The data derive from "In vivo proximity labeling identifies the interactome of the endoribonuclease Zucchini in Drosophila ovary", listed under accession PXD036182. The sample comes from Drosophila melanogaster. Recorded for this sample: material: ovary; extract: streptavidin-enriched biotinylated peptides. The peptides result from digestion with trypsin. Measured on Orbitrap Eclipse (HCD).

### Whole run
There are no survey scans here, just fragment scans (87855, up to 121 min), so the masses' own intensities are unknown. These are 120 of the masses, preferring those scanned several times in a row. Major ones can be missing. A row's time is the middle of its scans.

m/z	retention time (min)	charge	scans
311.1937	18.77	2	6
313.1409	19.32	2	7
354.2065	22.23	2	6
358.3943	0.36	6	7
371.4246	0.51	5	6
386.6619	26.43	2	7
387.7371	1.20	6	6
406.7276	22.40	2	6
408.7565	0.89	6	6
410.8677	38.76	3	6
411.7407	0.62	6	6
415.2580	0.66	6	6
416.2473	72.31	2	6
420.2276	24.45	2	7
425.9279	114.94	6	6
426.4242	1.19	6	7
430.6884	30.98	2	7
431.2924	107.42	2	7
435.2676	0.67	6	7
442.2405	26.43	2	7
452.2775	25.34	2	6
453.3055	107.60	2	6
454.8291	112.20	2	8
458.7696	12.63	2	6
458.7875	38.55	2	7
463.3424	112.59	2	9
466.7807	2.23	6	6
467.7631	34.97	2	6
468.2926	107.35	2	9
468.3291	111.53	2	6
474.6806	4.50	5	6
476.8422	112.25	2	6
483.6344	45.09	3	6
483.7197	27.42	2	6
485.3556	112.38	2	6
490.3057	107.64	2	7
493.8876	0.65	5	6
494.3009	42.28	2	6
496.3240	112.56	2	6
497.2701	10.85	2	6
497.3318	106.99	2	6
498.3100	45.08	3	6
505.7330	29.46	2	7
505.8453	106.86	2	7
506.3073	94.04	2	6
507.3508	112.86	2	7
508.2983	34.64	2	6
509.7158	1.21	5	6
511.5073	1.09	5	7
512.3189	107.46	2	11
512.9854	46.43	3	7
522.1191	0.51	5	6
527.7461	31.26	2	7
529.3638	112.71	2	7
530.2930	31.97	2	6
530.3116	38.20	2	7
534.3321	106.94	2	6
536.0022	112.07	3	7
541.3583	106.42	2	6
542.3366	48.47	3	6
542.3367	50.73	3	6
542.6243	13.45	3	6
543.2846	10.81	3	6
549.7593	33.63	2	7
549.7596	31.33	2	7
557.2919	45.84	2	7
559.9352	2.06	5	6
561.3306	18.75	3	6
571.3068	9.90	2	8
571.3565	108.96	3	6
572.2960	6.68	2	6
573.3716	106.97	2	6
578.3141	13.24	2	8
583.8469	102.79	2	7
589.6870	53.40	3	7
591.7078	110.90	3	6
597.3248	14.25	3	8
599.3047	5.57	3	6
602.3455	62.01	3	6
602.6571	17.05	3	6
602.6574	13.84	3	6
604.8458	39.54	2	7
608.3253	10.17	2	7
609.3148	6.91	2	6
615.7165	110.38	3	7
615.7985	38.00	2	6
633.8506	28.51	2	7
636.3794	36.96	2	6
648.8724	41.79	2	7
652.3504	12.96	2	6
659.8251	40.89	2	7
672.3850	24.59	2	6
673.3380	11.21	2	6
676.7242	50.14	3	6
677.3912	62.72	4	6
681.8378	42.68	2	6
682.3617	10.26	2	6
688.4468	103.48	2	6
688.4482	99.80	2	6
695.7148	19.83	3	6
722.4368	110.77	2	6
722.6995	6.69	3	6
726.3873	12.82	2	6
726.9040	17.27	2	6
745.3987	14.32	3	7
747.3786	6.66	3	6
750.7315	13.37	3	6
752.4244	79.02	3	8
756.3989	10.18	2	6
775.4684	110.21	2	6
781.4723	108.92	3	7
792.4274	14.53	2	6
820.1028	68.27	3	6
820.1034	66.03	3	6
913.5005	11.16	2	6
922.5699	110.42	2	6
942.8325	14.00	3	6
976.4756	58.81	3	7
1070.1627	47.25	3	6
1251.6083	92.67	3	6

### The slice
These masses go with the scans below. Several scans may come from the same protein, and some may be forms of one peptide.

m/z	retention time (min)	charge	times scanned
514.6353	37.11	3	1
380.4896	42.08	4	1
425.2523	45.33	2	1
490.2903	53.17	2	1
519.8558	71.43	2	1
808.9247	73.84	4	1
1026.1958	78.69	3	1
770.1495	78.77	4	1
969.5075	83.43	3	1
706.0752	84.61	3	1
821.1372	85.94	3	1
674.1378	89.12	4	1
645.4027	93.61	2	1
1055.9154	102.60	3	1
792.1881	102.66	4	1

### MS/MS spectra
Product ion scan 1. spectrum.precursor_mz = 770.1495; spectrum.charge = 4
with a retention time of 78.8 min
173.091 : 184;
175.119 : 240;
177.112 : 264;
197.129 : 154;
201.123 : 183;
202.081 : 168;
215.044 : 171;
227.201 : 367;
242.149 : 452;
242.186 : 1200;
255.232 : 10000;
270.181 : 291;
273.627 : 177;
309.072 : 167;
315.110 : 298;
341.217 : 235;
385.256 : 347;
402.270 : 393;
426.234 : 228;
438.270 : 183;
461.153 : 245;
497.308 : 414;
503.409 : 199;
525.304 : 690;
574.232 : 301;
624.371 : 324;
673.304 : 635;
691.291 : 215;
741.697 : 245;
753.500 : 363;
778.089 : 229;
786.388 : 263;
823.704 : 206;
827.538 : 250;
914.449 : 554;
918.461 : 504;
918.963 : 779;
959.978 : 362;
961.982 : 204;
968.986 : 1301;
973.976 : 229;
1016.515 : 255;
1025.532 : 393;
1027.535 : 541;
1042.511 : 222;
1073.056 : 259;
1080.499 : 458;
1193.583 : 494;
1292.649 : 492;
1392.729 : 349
Peak assignments: y17²⁺ at 968.986, y16²⁺+i at 918.963, b6 at 673.304, b8 at 914.449, b9 at 1027.535, y16²⁺ at 918.461, y9 at 1193.583, y10 at 1292.649, y8 at 1080.499, y18²⁺ at 1025.532, y17-H2O²⁺ at 959.978, b7 at 786.388, y19-H2O²⁺ at 1073.056, y18-H2O²⁺ at 1016.515, internal-DDTE at 461.153, y1 at 175.119, y5 at 691.291
Best match: VDDTELIQLLTGSSNVVVLFNKNNC(+57.02)QR isolated at M+1, probability 90%

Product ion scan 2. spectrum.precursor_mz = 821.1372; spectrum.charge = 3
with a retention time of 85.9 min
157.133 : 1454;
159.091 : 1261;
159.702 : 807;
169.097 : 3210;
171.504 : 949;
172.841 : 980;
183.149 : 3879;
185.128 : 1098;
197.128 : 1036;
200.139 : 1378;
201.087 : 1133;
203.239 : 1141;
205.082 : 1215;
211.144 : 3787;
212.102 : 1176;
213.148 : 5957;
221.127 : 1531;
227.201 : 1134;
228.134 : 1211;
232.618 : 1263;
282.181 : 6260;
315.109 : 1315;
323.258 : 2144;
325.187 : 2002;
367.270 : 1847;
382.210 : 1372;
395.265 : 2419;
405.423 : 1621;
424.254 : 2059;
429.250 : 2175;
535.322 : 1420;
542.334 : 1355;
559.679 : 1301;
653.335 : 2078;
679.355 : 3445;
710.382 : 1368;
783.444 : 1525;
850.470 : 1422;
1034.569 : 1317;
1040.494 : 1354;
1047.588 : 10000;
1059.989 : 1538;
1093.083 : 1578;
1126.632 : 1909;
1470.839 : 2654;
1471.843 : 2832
Peak assignments: y9 at 1047.588, b3 at 282.181, a2 at 183.149, b2 at 211.144, y13+i at 1471.843, y13 at 1470.839, b4 at 395.265, internal-PALF at 429.250, y5 at 653.335, internal-PLNV at 424.254, internal-PLN at 325.187, a4 at 367.270, y21³⁺ at 783.444, b5 at 542.334
Best match: IPALFSAYKPLNVPIAIFVMEK, probability 90%

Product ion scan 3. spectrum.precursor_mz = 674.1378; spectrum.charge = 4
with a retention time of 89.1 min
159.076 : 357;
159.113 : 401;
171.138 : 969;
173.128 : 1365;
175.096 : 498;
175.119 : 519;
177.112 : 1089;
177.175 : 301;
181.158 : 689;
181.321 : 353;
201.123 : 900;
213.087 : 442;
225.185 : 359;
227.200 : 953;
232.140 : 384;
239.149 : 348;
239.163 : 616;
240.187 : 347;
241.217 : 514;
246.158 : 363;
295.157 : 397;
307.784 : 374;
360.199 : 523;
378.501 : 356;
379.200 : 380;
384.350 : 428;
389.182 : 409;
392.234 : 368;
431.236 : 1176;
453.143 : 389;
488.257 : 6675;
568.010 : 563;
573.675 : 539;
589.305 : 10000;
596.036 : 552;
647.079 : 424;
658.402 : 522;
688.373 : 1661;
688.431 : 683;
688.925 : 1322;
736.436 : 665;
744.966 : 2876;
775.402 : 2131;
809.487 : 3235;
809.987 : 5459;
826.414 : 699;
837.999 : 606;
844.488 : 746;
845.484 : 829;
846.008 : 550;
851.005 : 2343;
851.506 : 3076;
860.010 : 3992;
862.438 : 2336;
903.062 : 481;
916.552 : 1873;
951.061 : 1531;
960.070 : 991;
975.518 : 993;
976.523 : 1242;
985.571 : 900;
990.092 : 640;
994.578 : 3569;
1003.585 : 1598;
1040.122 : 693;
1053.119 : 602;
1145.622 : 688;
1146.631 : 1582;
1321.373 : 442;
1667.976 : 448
Peak assignments: y6 at 589.305, y5 at 488.257, b14²⁺+i at 809.987, b15²⁺ at 860.010, b18-H2O²⁺ at 994.578, b14²⁺ at 809.487, b15-H2O²⁺+i at 851.506, b13²⁺ at 744.966, b15-H2O²⁺ at 851.005, y9 at 862.438, y8 at 775.402, b16²⁺ at 916.552, y7 at 688.373, b18²⁺ at 1003.585, b17-H2O²⁺ at 951.061, internal-LS-CO at 173.128, y4 at 431.236, y10 at 975.518, b17²⁺ at 960.070, internal-LS at 201.123, b12²⁺ at 688.431, b19²⁺ at 1053.119, b15³⁺ at 573.675, y3 at 360.199, y1 at 175.119, y6²⁺ at 295.157, y2 at 232.140, y8-H2O²⁺ at 379.200, internal-TG at 159.076
Best match: LPAEERRLLLLAIETLSSVTGAQGR, probability 99%

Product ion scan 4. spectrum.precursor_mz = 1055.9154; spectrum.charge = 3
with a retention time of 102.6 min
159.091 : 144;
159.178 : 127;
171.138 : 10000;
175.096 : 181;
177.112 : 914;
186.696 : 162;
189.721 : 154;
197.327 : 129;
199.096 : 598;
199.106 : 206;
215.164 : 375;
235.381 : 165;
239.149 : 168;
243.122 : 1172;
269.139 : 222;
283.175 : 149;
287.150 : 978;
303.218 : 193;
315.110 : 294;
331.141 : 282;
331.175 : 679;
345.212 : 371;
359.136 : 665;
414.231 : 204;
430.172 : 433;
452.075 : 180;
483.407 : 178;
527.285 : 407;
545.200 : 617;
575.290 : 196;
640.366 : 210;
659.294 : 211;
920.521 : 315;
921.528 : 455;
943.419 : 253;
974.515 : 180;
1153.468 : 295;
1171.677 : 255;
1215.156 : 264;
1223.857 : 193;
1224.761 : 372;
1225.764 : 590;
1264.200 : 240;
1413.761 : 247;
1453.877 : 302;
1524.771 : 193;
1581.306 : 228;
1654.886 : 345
Peak assignments: b5 at 527.285, y15 at 1654.886, y9 at 920.521, y13 at 1413.761, b6 at 640.366, y14-NH3 at 1524.771
Best match: LPTSQLVAAFEQLLLQNEHLGLTQLGGFK, probability 60%

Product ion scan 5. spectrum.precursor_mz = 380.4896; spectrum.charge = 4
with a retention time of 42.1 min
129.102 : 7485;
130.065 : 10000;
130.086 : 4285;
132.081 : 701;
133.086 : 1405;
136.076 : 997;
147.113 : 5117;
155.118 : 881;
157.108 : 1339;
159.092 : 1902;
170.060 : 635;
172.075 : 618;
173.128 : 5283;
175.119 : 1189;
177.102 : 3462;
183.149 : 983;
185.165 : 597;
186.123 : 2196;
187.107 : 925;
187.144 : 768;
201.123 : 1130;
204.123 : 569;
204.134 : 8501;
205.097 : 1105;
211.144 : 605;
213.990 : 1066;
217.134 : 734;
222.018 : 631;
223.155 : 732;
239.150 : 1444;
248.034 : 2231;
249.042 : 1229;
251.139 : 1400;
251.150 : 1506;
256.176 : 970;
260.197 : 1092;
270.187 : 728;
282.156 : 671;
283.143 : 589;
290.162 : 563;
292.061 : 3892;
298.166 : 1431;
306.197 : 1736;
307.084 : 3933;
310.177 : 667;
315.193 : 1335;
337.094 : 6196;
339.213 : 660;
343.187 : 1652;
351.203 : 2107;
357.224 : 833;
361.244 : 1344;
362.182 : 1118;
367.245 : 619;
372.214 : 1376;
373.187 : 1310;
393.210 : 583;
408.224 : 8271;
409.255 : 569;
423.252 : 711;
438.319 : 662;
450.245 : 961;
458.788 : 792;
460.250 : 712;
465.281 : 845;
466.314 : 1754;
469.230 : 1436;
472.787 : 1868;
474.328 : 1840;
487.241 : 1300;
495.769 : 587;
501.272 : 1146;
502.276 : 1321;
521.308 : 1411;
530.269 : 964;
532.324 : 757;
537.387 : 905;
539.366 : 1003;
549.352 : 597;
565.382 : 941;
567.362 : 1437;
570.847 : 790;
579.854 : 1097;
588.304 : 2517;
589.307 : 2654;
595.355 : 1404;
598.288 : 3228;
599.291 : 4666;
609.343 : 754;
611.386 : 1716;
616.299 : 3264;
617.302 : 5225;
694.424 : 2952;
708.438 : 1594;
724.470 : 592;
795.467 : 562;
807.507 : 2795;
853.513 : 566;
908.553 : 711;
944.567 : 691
Peak assignments: y1-H2O at 129.102, a2 at 173.128, y1 at 147.113, y1-NH3 at 130.086, y4 at 474.328, y5²⁺ at 306.197, y5 at 611.386, b5 at 567.362, y3 at 361.244, b2 at 201.123, b10²⁺ at 579.854, y2 at 260.197, a5 at 539.366, b3 at 357.224, b10-H2O²⁺ at 570.847, b8 at 908.553, b3-H2O at 339.213, b5-H2O at 549.352, y6 at 724.470, y7 at 853.513, b7 at 795.467
Best match: TVRPLVELHLTLK, probability 99%
Further peaks fit a co-eluting peptide: RWWSIGFGK, charge 3, m/z 379.54; its peaks: y2 at 204.134, b2 at 343.187, y3 at 351.203, y4 at 408.224, y5 at 521.308, b4 at 616.299

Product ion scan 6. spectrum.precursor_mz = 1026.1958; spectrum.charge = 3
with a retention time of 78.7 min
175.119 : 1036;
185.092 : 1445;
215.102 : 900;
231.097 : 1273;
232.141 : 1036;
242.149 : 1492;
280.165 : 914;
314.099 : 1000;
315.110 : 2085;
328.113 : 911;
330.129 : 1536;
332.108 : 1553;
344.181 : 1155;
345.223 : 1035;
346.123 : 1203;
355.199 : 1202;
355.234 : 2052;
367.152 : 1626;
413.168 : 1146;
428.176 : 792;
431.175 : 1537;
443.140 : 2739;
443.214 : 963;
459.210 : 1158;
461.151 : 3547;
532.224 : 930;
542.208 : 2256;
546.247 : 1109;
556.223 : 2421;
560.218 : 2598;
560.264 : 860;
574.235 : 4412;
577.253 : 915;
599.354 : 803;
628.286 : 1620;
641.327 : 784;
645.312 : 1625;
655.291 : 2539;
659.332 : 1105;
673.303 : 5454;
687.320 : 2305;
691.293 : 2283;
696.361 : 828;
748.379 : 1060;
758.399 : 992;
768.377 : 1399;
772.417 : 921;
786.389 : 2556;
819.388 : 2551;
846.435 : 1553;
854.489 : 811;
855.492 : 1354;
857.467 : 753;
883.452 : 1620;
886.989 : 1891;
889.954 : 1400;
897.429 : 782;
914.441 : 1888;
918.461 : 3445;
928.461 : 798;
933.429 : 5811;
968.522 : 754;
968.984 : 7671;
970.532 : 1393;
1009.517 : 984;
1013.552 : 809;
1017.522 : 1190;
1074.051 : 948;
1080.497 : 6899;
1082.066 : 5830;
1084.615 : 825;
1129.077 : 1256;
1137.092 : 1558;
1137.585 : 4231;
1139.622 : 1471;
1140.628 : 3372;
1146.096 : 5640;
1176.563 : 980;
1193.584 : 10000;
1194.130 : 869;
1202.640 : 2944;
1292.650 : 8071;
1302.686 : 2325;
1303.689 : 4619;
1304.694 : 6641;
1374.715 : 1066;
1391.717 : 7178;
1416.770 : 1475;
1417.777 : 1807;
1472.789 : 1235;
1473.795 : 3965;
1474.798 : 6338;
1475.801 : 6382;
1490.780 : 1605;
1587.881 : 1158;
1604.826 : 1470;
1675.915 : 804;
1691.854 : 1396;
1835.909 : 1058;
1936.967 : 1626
Peak assignments: y9 at 1193.584, y10 at 1292.650, y17²⁺ at 968.984, y11 at 1391.717, y8 at 1080.497, y19²⁺ at 1082.066, y7 at 933.429, y20²⁺ at 1146.096, b6 at 673.303, y20-NH3²⁺ at 1137.585, internal-DDTE at 461.151, y16²⁺ at 918.461, y21²⁺ at 1202.640, b5 at 560.218, b7 at 786.389, y6 at 819.388, b6-H2O at 655.291, y5 at 691.293, b5-H2O at 542.208, internal-LIQ at 355.234, b8 at 914.441, y17 at 1936.967, a6 at 645.312, y12 at 1490.780, y20-H2O²⁺ at 1137.092, internal-DDT at 332.108, y14²⁺ at 846.435, b4 at 431.175, b3 at 330.129, internal-IQ at 242.149, y13 at 1604.826, y15²⁺ at 889.954, b7-H2O at 768.377, y14 at 1691.854, internal-TE at 231.097, internal-DTE at 346.123, internal-DTEL at 459.210, internal-TEL at 344.181, b4-H2O at 413.168, y16 at 1835.909, y1 at 175.119, internal-DDT-H2O at 314.099, b9-H2O at 1009.517, y9-NH3 at 1176.563, a5 at 532.224, y4 at 577.253, internal-DTE-H2O at 328.113, b2 at 215.102, y21-NH3²⁺ at 1194.130, y11²⁺ at 696.361
Best match: VDDTELIQLLTGSSNVVVLFNKNNC(+57.02)QR, probability 99%

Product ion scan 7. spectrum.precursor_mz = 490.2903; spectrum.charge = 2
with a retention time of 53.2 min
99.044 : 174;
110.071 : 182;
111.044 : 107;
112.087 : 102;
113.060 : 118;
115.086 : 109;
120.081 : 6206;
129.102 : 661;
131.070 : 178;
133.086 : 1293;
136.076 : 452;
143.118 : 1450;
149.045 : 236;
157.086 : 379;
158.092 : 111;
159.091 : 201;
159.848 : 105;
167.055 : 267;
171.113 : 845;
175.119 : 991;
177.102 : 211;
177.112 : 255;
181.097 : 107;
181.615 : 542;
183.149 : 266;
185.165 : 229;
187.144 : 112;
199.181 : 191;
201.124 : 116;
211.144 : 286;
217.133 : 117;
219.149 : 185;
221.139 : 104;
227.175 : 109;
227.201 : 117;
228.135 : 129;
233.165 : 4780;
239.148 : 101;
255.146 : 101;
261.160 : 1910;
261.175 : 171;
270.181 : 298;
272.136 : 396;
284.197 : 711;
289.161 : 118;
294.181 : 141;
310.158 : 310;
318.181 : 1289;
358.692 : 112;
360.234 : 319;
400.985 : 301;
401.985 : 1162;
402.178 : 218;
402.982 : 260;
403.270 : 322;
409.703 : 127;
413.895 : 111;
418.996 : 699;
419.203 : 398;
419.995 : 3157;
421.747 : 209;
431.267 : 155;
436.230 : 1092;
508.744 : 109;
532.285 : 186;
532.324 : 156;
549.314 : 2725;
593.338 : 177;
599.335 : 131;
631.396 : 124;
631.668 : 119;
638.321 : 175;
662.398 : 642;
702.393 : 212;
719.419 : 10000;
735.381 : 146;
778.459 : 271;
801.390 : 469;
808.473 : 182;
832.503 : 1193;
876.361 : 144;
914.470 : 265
Peak assignments: y6 at 719.419, F immonium at 120.081, a2 at 233.165, y4 at 549.314, b2 at 261.160, internal-LG-CO at 143.118, b3 at 318.181, y7 at 832.503, y3 at 436.230, y1 at 175.119, internal-LG at 171.113, internal-LGI at 284.197, y5 at 662.398, y3-NH3 at 419.203, y2-NH3 at 272.136, a4 at 403.270, y6-NH3 at 702.393, internal-II-CO at 199.181, y4-NH3 at 532.285, b4 at 431.267, y2 at 289.161, y1-NH3 at 158.092, internal-II at 227.175, R-NH3 immonium at 112.087
Best match: FLGIIFNR, probability 99%

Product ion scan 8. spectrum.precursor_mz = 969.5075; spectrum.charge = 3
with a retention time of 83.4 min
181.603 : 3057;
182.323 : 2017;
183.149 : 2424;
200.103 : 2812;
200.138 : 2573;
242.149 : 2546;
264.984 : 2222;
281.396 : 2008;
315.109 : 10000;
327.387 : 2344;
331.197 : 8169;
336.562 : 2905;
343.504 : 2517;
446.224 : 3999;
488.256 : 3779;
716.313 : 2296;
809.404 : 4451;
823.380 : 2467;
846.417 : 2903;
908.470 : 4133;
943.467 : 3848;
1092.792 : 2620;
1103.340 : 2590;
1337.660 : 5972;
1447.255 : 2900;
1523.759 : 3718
Peak assignments: y3 at 331.197, y12 at 1337.660, y7 at 809.404, y8 at 908.470, y4 at 446.224, b9 at 943.467, y14 at 1523.759, b2 at 200.103, internal-QL at 242.149
Best match: AQLEETLSAIVVQSVDSNLVSIYDPSK isolated at M+1, probability 90%

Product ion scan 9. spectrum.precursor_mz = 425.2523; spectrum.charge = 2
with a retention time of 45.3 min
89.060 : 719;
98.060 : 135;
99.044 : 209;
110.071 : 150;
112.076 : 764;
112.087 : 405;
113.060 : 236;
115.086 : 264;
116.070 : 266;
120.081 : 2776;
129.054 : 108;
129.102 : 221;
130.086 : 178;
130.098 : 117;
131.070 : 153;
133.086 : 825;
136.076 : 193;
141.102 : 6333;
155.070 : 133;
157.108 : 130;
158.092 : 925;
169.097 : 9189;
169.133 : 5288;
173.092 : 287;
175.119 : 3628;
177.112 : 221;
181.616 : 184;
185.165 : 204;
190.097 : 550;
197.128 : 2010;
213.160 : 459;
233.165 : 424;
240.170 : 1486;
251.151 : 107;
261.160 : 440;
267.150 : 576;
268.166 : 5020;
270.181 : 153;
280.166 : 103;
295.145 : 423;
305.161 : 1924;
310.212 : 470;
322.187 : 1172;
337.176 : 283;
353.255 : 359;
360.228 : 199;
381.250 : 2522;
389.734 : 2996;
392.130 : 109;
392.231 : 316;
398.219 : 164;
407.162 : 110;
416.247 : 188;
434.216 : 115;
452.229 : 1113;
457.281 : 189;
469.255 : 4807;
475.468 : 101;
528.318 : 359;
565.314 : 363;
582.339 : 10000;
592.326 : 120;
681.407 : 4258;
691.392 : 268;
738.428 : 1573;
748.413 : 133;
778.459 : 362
Peak assignments: y4 at 582.339, b2 at 169.097, a2 at 141.102, b3 at 268.166, y3 at 469.255, y5 at 681.407, y1 at 175.119, F immonium at 120.081, b4 at 381.250, y2-NH3 at 305.161, a3 at 240.170, y2 at 322.187, y3-NH3 at 452.229, y1-NH3 at 158.092, internal-FF-CO at 267.150, internal-VL at 213.160, internal-LF at 261.160, internal-LF-CO at 233.165, internal-FF at 295.145, R-NH3 immonium at 112.087, y4-NH3 at 565.314, b5 at 528.318, a4 at 353.255, internal-VL-CO at 185.165, internal-VLF at 360.228, parent-H2O²⁺ at 416.247, y1-H2O at 157.108
Best match: PAVLFFR, probability 75%

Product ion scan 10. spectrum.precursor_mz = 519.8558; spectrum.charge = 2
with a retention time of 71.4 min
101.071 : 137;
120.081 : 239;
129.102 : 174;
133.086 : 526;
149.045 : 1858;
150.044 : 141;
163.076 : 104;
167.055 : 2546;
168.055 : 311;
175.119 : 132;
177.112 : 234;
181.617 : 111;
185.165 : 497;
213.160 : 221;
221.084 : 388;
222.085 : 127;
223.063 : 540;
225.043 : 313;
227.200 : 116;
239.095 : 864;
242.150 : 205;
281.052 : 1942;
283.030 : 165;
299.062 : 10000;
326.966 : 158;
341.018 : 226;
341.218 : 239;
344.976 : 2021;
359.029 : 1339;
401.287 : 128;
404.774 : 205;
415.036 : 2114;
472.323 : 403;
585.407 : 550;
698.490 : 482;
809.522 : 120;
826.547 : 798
Peak assignments: y7 at 826.547, y5 at 585.407, a2 at 185.165, y6 at 698.490, y4 at 472.323, b3 at 341.218, b2 at 213.160, Q immonium at 101.071, y1 at 175.119, y3 at 401.287, y7-NH3 at 809.522
Best match: VLQLLAILR, probability 90%

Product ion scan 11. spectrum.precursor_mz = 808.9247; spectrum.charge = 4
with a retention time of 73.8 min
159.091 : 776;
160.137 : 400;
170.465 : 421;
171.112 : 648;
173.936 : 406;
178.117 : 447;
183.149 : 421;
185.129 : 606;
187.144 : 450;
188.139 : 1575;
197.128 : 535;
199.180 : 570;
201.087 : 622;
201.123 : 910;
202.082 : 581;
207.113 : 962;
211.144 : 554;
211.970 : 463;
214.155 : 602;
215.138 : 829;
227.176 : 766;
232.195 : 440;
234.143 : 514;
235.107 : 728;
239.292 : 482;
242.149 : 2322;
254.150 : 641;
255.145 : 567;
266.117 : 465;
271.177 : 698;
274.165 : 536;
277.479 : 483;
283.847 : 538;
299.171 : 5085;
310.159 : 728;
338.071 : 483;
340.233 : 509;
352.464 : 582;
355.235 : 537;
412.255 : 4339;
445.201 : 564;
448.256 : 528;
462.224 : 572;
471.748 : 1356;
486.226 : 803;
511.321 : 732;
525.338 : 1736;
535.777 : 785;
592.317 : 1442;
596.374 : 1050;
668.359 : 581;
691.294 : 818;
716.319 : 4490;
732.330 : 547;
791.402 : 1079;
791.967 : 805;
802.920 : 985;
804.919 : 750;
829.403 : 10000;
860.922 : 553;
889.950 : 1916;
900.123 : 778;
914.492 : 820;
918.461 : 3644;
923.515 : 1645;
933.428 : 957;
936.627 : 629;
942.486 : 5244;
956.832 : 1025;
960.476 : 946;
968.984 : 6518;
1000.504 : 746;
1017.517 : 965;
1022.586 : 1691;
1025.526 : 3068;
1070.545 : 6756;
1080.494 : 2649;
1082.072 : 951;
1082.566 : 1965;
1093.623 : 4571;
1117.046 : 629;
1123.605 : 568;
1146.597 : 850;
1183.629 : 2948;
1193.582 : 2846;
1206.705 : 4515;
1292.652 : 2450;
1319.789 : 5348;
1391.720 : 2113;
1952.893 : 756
Against scan 6, this peptide measures about 156.10 Da heavier. Recurring here: scan 6's y8, y9, y10, y11, y15²⁺, y16²⁺, y17²⁺ and y19²⁺. Moved by the same mass: scan 6's b3 to 486.226 (b4 here), b5 to 716.319 (b6 here), b6 to 829.403 (b7 here), b7 to 942.486 (b8 here), b8 to 1070.545 (b9 here).
Peak assignments: b7 at 829.403, b9 at 1070.545, y17²⁺ at 968.984, b8 at 942.486, b6 at 716.319, internal-NVVV at 412.255, y16²⁺ at 918.461, y18²⁺ at 1025.526, b10 at 1183.629, y9 at 1193.582, y8 at 1080.494, y10 at 1292.652, internal-IQ at 242.149, y11 at 1391.720, y19²⁺+i at 1082.566, y15²⁺ at 889.950, b10²⁺ at 592.317, b8²⁺ at 471.748, y13²⁺ at 802.920, y7 at 933.428, y19²⁺ at 1082.072, y17-NH3²⁺ at 960.476, internal-LT at 215.138, a8 at 914.492, y5 at 691.294, b4 at 486.226, b9²⁺ at 535.777, internal-LI at 227.176, b4-NH3²⁺ at 235.107, internal-IQ-CO at 214.155, internal-SN at 202.082, internal-LI-CO at 199.180, internal-LIQ at 355.235, internal-LT-H2O at 197.128, internal-LT-CO at 187.144
Best match: RVDDTELIQLLTGSSNVVVLFNKNNC(+57.02)QR, probability 99%

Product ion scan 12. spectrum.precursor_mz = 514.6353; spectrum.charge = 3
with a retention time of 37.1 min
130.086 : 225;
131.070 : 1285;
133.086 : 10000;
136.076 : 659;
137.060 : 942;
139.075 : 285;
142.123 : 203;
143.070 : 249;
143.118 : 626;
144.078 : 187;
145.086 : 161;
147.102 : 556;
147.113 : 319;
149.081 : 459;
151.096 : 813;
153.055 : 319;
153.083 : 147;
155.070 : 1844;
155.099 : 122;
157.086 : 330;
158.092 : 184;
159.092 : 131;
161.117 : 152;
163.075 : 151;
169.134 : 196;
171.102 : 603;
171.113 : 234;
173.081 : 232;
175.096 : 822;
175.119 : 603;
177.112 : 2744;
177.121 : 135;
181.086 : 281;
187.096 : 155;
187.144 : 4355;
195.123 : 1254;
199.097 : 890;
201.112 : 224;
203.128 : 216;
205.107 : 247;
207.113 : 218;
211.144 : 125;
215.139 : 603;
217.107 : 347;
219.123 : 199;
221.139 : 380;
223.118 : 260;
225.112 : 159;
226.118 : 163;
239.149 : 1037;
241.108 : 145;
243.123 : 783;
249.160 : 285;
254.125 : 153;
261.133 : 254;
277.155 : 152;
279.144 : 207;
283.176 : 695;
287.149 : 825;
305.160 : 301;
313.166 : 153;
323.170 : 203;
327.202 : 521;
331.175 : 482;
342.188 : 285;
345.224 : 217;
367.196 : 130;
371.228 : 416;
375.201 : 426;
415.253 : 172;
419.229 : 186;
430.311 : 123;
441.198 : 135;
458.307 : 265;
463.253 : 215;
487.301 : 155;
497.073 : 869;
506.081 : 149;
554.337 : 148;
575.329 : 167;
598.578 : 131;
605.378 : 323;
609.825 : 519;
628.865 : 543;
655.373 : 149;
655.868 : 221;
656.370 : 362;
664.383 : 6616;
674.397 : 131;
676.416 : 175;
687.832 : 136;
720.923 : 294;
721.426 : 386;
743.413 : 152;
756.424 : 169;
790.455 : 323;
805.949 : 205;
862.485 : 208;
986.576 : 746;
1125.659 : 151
Peak assignments: y12²⁺ at 664.383, a2 at 187.144, y9 at 986.576, b2 at 215.139, y1 at 175.119, y11²⁺ at 628.865, y13²⁺+i at 721.426, y5 at 605.378, y7 at 790.455, y13²⁺ at 720.923, internal-ANR at 342.188, y4 at 458.307, y12-NH3²⁺ at 655.868, y3 at 345.224, y1-NH3 at 158.092, y6 at 676.416, y10-NH3 at 1125.659
Best match: TIANRPVNAFLGIR, probability 99%

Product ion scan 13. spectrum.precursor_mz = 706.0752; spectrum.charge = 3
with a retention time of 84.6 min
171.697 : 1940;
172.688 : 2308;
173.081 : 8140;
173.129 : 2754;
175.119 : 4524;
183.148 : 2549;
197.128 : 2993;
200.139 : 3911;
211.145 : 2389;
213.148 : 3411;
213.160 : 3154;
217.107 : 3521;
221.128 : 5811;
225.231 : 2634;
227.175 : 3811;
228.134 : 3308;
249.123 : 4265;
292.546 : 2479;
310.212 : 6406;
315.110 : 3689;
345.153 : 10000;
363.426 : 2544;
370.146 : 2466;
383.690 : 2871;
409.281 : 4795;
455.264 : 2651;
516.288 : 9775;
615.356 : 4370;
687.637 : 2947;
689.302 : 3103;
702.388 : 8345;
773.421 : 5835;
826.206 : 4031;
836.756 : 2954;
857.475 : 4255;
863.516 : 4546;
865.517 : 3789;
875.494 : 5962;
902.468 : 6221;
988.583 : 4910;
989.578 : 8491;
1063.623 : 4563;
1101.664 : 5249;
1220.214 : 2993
Peak assignments: y4 at 516.288, y6 at 702.388, y8 at 902.468, b8 at 875.494, y7 at 773.421, b10 at 1101.664, b9 at 988.583, y1 at 175.119, y5 at 615.356
Best match: DLPLHVSLILLEASVLNNR, probability 99%

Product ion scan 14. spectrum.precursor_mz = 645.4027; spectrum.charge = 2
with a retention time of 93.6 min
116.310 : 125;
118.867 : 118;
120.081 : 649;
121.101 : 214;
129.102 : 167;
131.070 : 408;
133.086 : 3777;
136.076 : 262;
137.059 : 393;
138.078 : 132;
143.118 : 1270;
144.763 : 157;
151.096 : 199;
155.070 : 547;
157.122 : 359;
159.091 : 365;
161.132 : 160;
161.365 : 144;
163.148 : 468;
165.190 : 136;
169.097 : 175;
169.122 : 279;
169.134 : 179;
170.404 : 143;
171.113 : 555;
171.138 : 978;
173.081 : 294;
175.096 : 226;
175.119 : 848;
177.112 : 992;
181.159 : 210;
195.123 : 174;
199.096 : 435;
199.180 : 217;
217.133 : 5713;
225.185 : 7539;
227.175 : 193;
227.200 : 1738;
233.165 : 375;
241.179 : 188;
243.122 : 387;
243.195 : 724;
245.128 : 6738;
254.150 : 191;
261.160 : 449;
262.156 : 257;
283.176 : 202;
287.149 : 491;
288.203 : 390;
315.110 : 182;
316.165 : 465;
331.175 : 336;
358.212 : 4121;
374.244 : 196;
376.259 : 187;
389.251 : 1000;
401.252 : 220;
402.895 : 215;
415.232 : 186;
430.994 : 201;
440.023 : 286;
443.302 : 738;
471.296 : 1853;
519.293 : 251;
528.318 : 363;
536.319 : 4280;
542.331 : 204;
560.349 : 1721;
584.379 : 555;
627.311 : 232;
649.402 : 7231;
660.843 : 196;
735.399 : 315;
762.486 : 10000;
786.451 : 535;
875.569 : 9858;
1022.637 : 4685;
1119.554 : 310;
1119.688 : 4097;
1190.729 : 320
Peak assignments: y6 at 762.486, y7 at 875.569, y5 at 649.402, internal-PF at 245.128, internal-PF-CO at 217.133, y8 at 1022.637, y4 at 536.319, internal-PFL at 358.212, y9 at 1119.688, internal-PFLL at 471.296, y9²⁺ at 560.349, a2 at 143.118, y3 at 389.251, y1 at 175.119, F immonium at 120.081, internal-PFLLI at 584.379, b2 at 171.113, internal-APF at 316.165, internal-FL at 261.160, y2 at 288.203, internal-FL-CO at 233.165, b5 at 528.318, y10 at 1190.729, y4-NH3 at 519.293, internal-LL-CO at 199.180, internal-FLL at 374.244, internal-LL at 227.175, b4 at 415.232, internal-AP at 169.097
Best match: VAPFLLIFTIR, probability 99%

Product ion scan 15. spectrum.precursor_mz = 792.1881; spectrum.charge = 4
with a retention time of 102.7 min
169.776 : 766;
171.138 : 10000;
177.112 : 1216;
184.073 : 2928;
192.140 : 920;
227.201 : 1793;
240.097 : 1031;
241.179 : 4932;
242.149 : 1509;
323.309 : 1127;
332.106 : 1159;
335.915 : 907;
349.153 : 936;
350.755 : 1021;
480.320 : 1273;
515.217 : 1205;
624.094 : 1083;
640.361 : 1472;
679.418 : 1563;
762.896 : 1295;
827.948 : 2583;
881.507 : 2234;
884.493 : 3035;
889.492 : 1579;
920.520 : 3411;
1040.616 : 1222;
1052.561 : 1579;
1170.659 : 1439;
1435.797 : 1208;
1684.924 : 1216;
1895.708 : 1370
Peak assignments: y9 at 920.520, y16²⁺ at 884.493, y15²⁺ at 827.948, b9 at 881.507, internal-VAA at 242.149, b6 at 640.361, y11 at 1170.659, y14-NH3²⁺ at 762.896
Best match: LPTSQLVAAFEQLLLQNEHLGLTQLGGFK, probability 60%

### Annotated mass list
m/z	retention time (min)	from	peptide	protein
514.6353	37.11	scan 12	TIANRPVNAFLGIR	Glt
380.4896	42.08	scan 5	TVRPLVELHLTLK	EG:171D11.6
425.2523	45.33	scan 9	PAVLFFR (uncertain)	-
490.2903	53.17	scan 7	FLGIIFNR	EG:171D11.6
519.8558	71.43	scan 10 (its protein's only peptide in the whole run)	VLQLLAILR	Solute carrier family 66 member 3 (Q9VZF3) (rests on one peptide)
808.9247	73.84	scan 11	RVDDTELIQLLTGSSNVVVLFNKNNC(+57.02)QR	GH08893p (Q8SWX6)
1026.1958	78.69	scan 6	VDDTELIQLLTGSSNVVVLFNKNNC(+57.02)QR	GH08893p (Q8SWX6)
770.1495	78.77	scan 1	VDDTELIQLLTGSSNVVVLFNKNNC(+57.02)QR isolated at M+1	GH08893p (Q8SWX6)
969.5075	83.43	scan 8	AQLEETLSAIVVQSVDSNLVSIYDPSK isolated at M+1	GH08893p (Q8SWX6)
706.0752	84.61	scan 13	DLPLHVSLILLEASVLNNR	EG:171D11.6
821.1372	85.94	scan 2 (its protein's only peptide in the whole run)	IPALFSAYKPLNVPIAIFVMEK	Obsc (rests on one peptide)
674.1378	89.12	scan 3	LPAEERRLLLLAIETLSSVTGAQGR	EG:171D11.6
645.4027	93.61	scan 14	VAPFLLIFTIR	EG:171D11.6
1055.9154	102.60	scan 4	LPTSQLVAAFEQLLLQNEHLGLTQLGGFK (uncertain)	Glt, if the peptide is right
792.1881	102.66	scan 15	LPTSQLVAAFEQLLLQNEHLGLTQLGGFK (uncertain)	Glt, if the peptide is right

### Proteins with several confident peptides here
- Scans 1, 6, 8 and 11: 3 peptides of GH08893p (Dmel\CG11790, Q8SWX6). These scans cover residues 24-51 and 64-90 of its 302 residues.
- Scans 3, 5, 7, 13 and 14: 5 peptides of EG:171D11.6 protein (EG:171D11.6, O46060). These scans cover residues 189-201, 226-244, 425-432, 869-893 and 1300-1310 of its 1385 residues.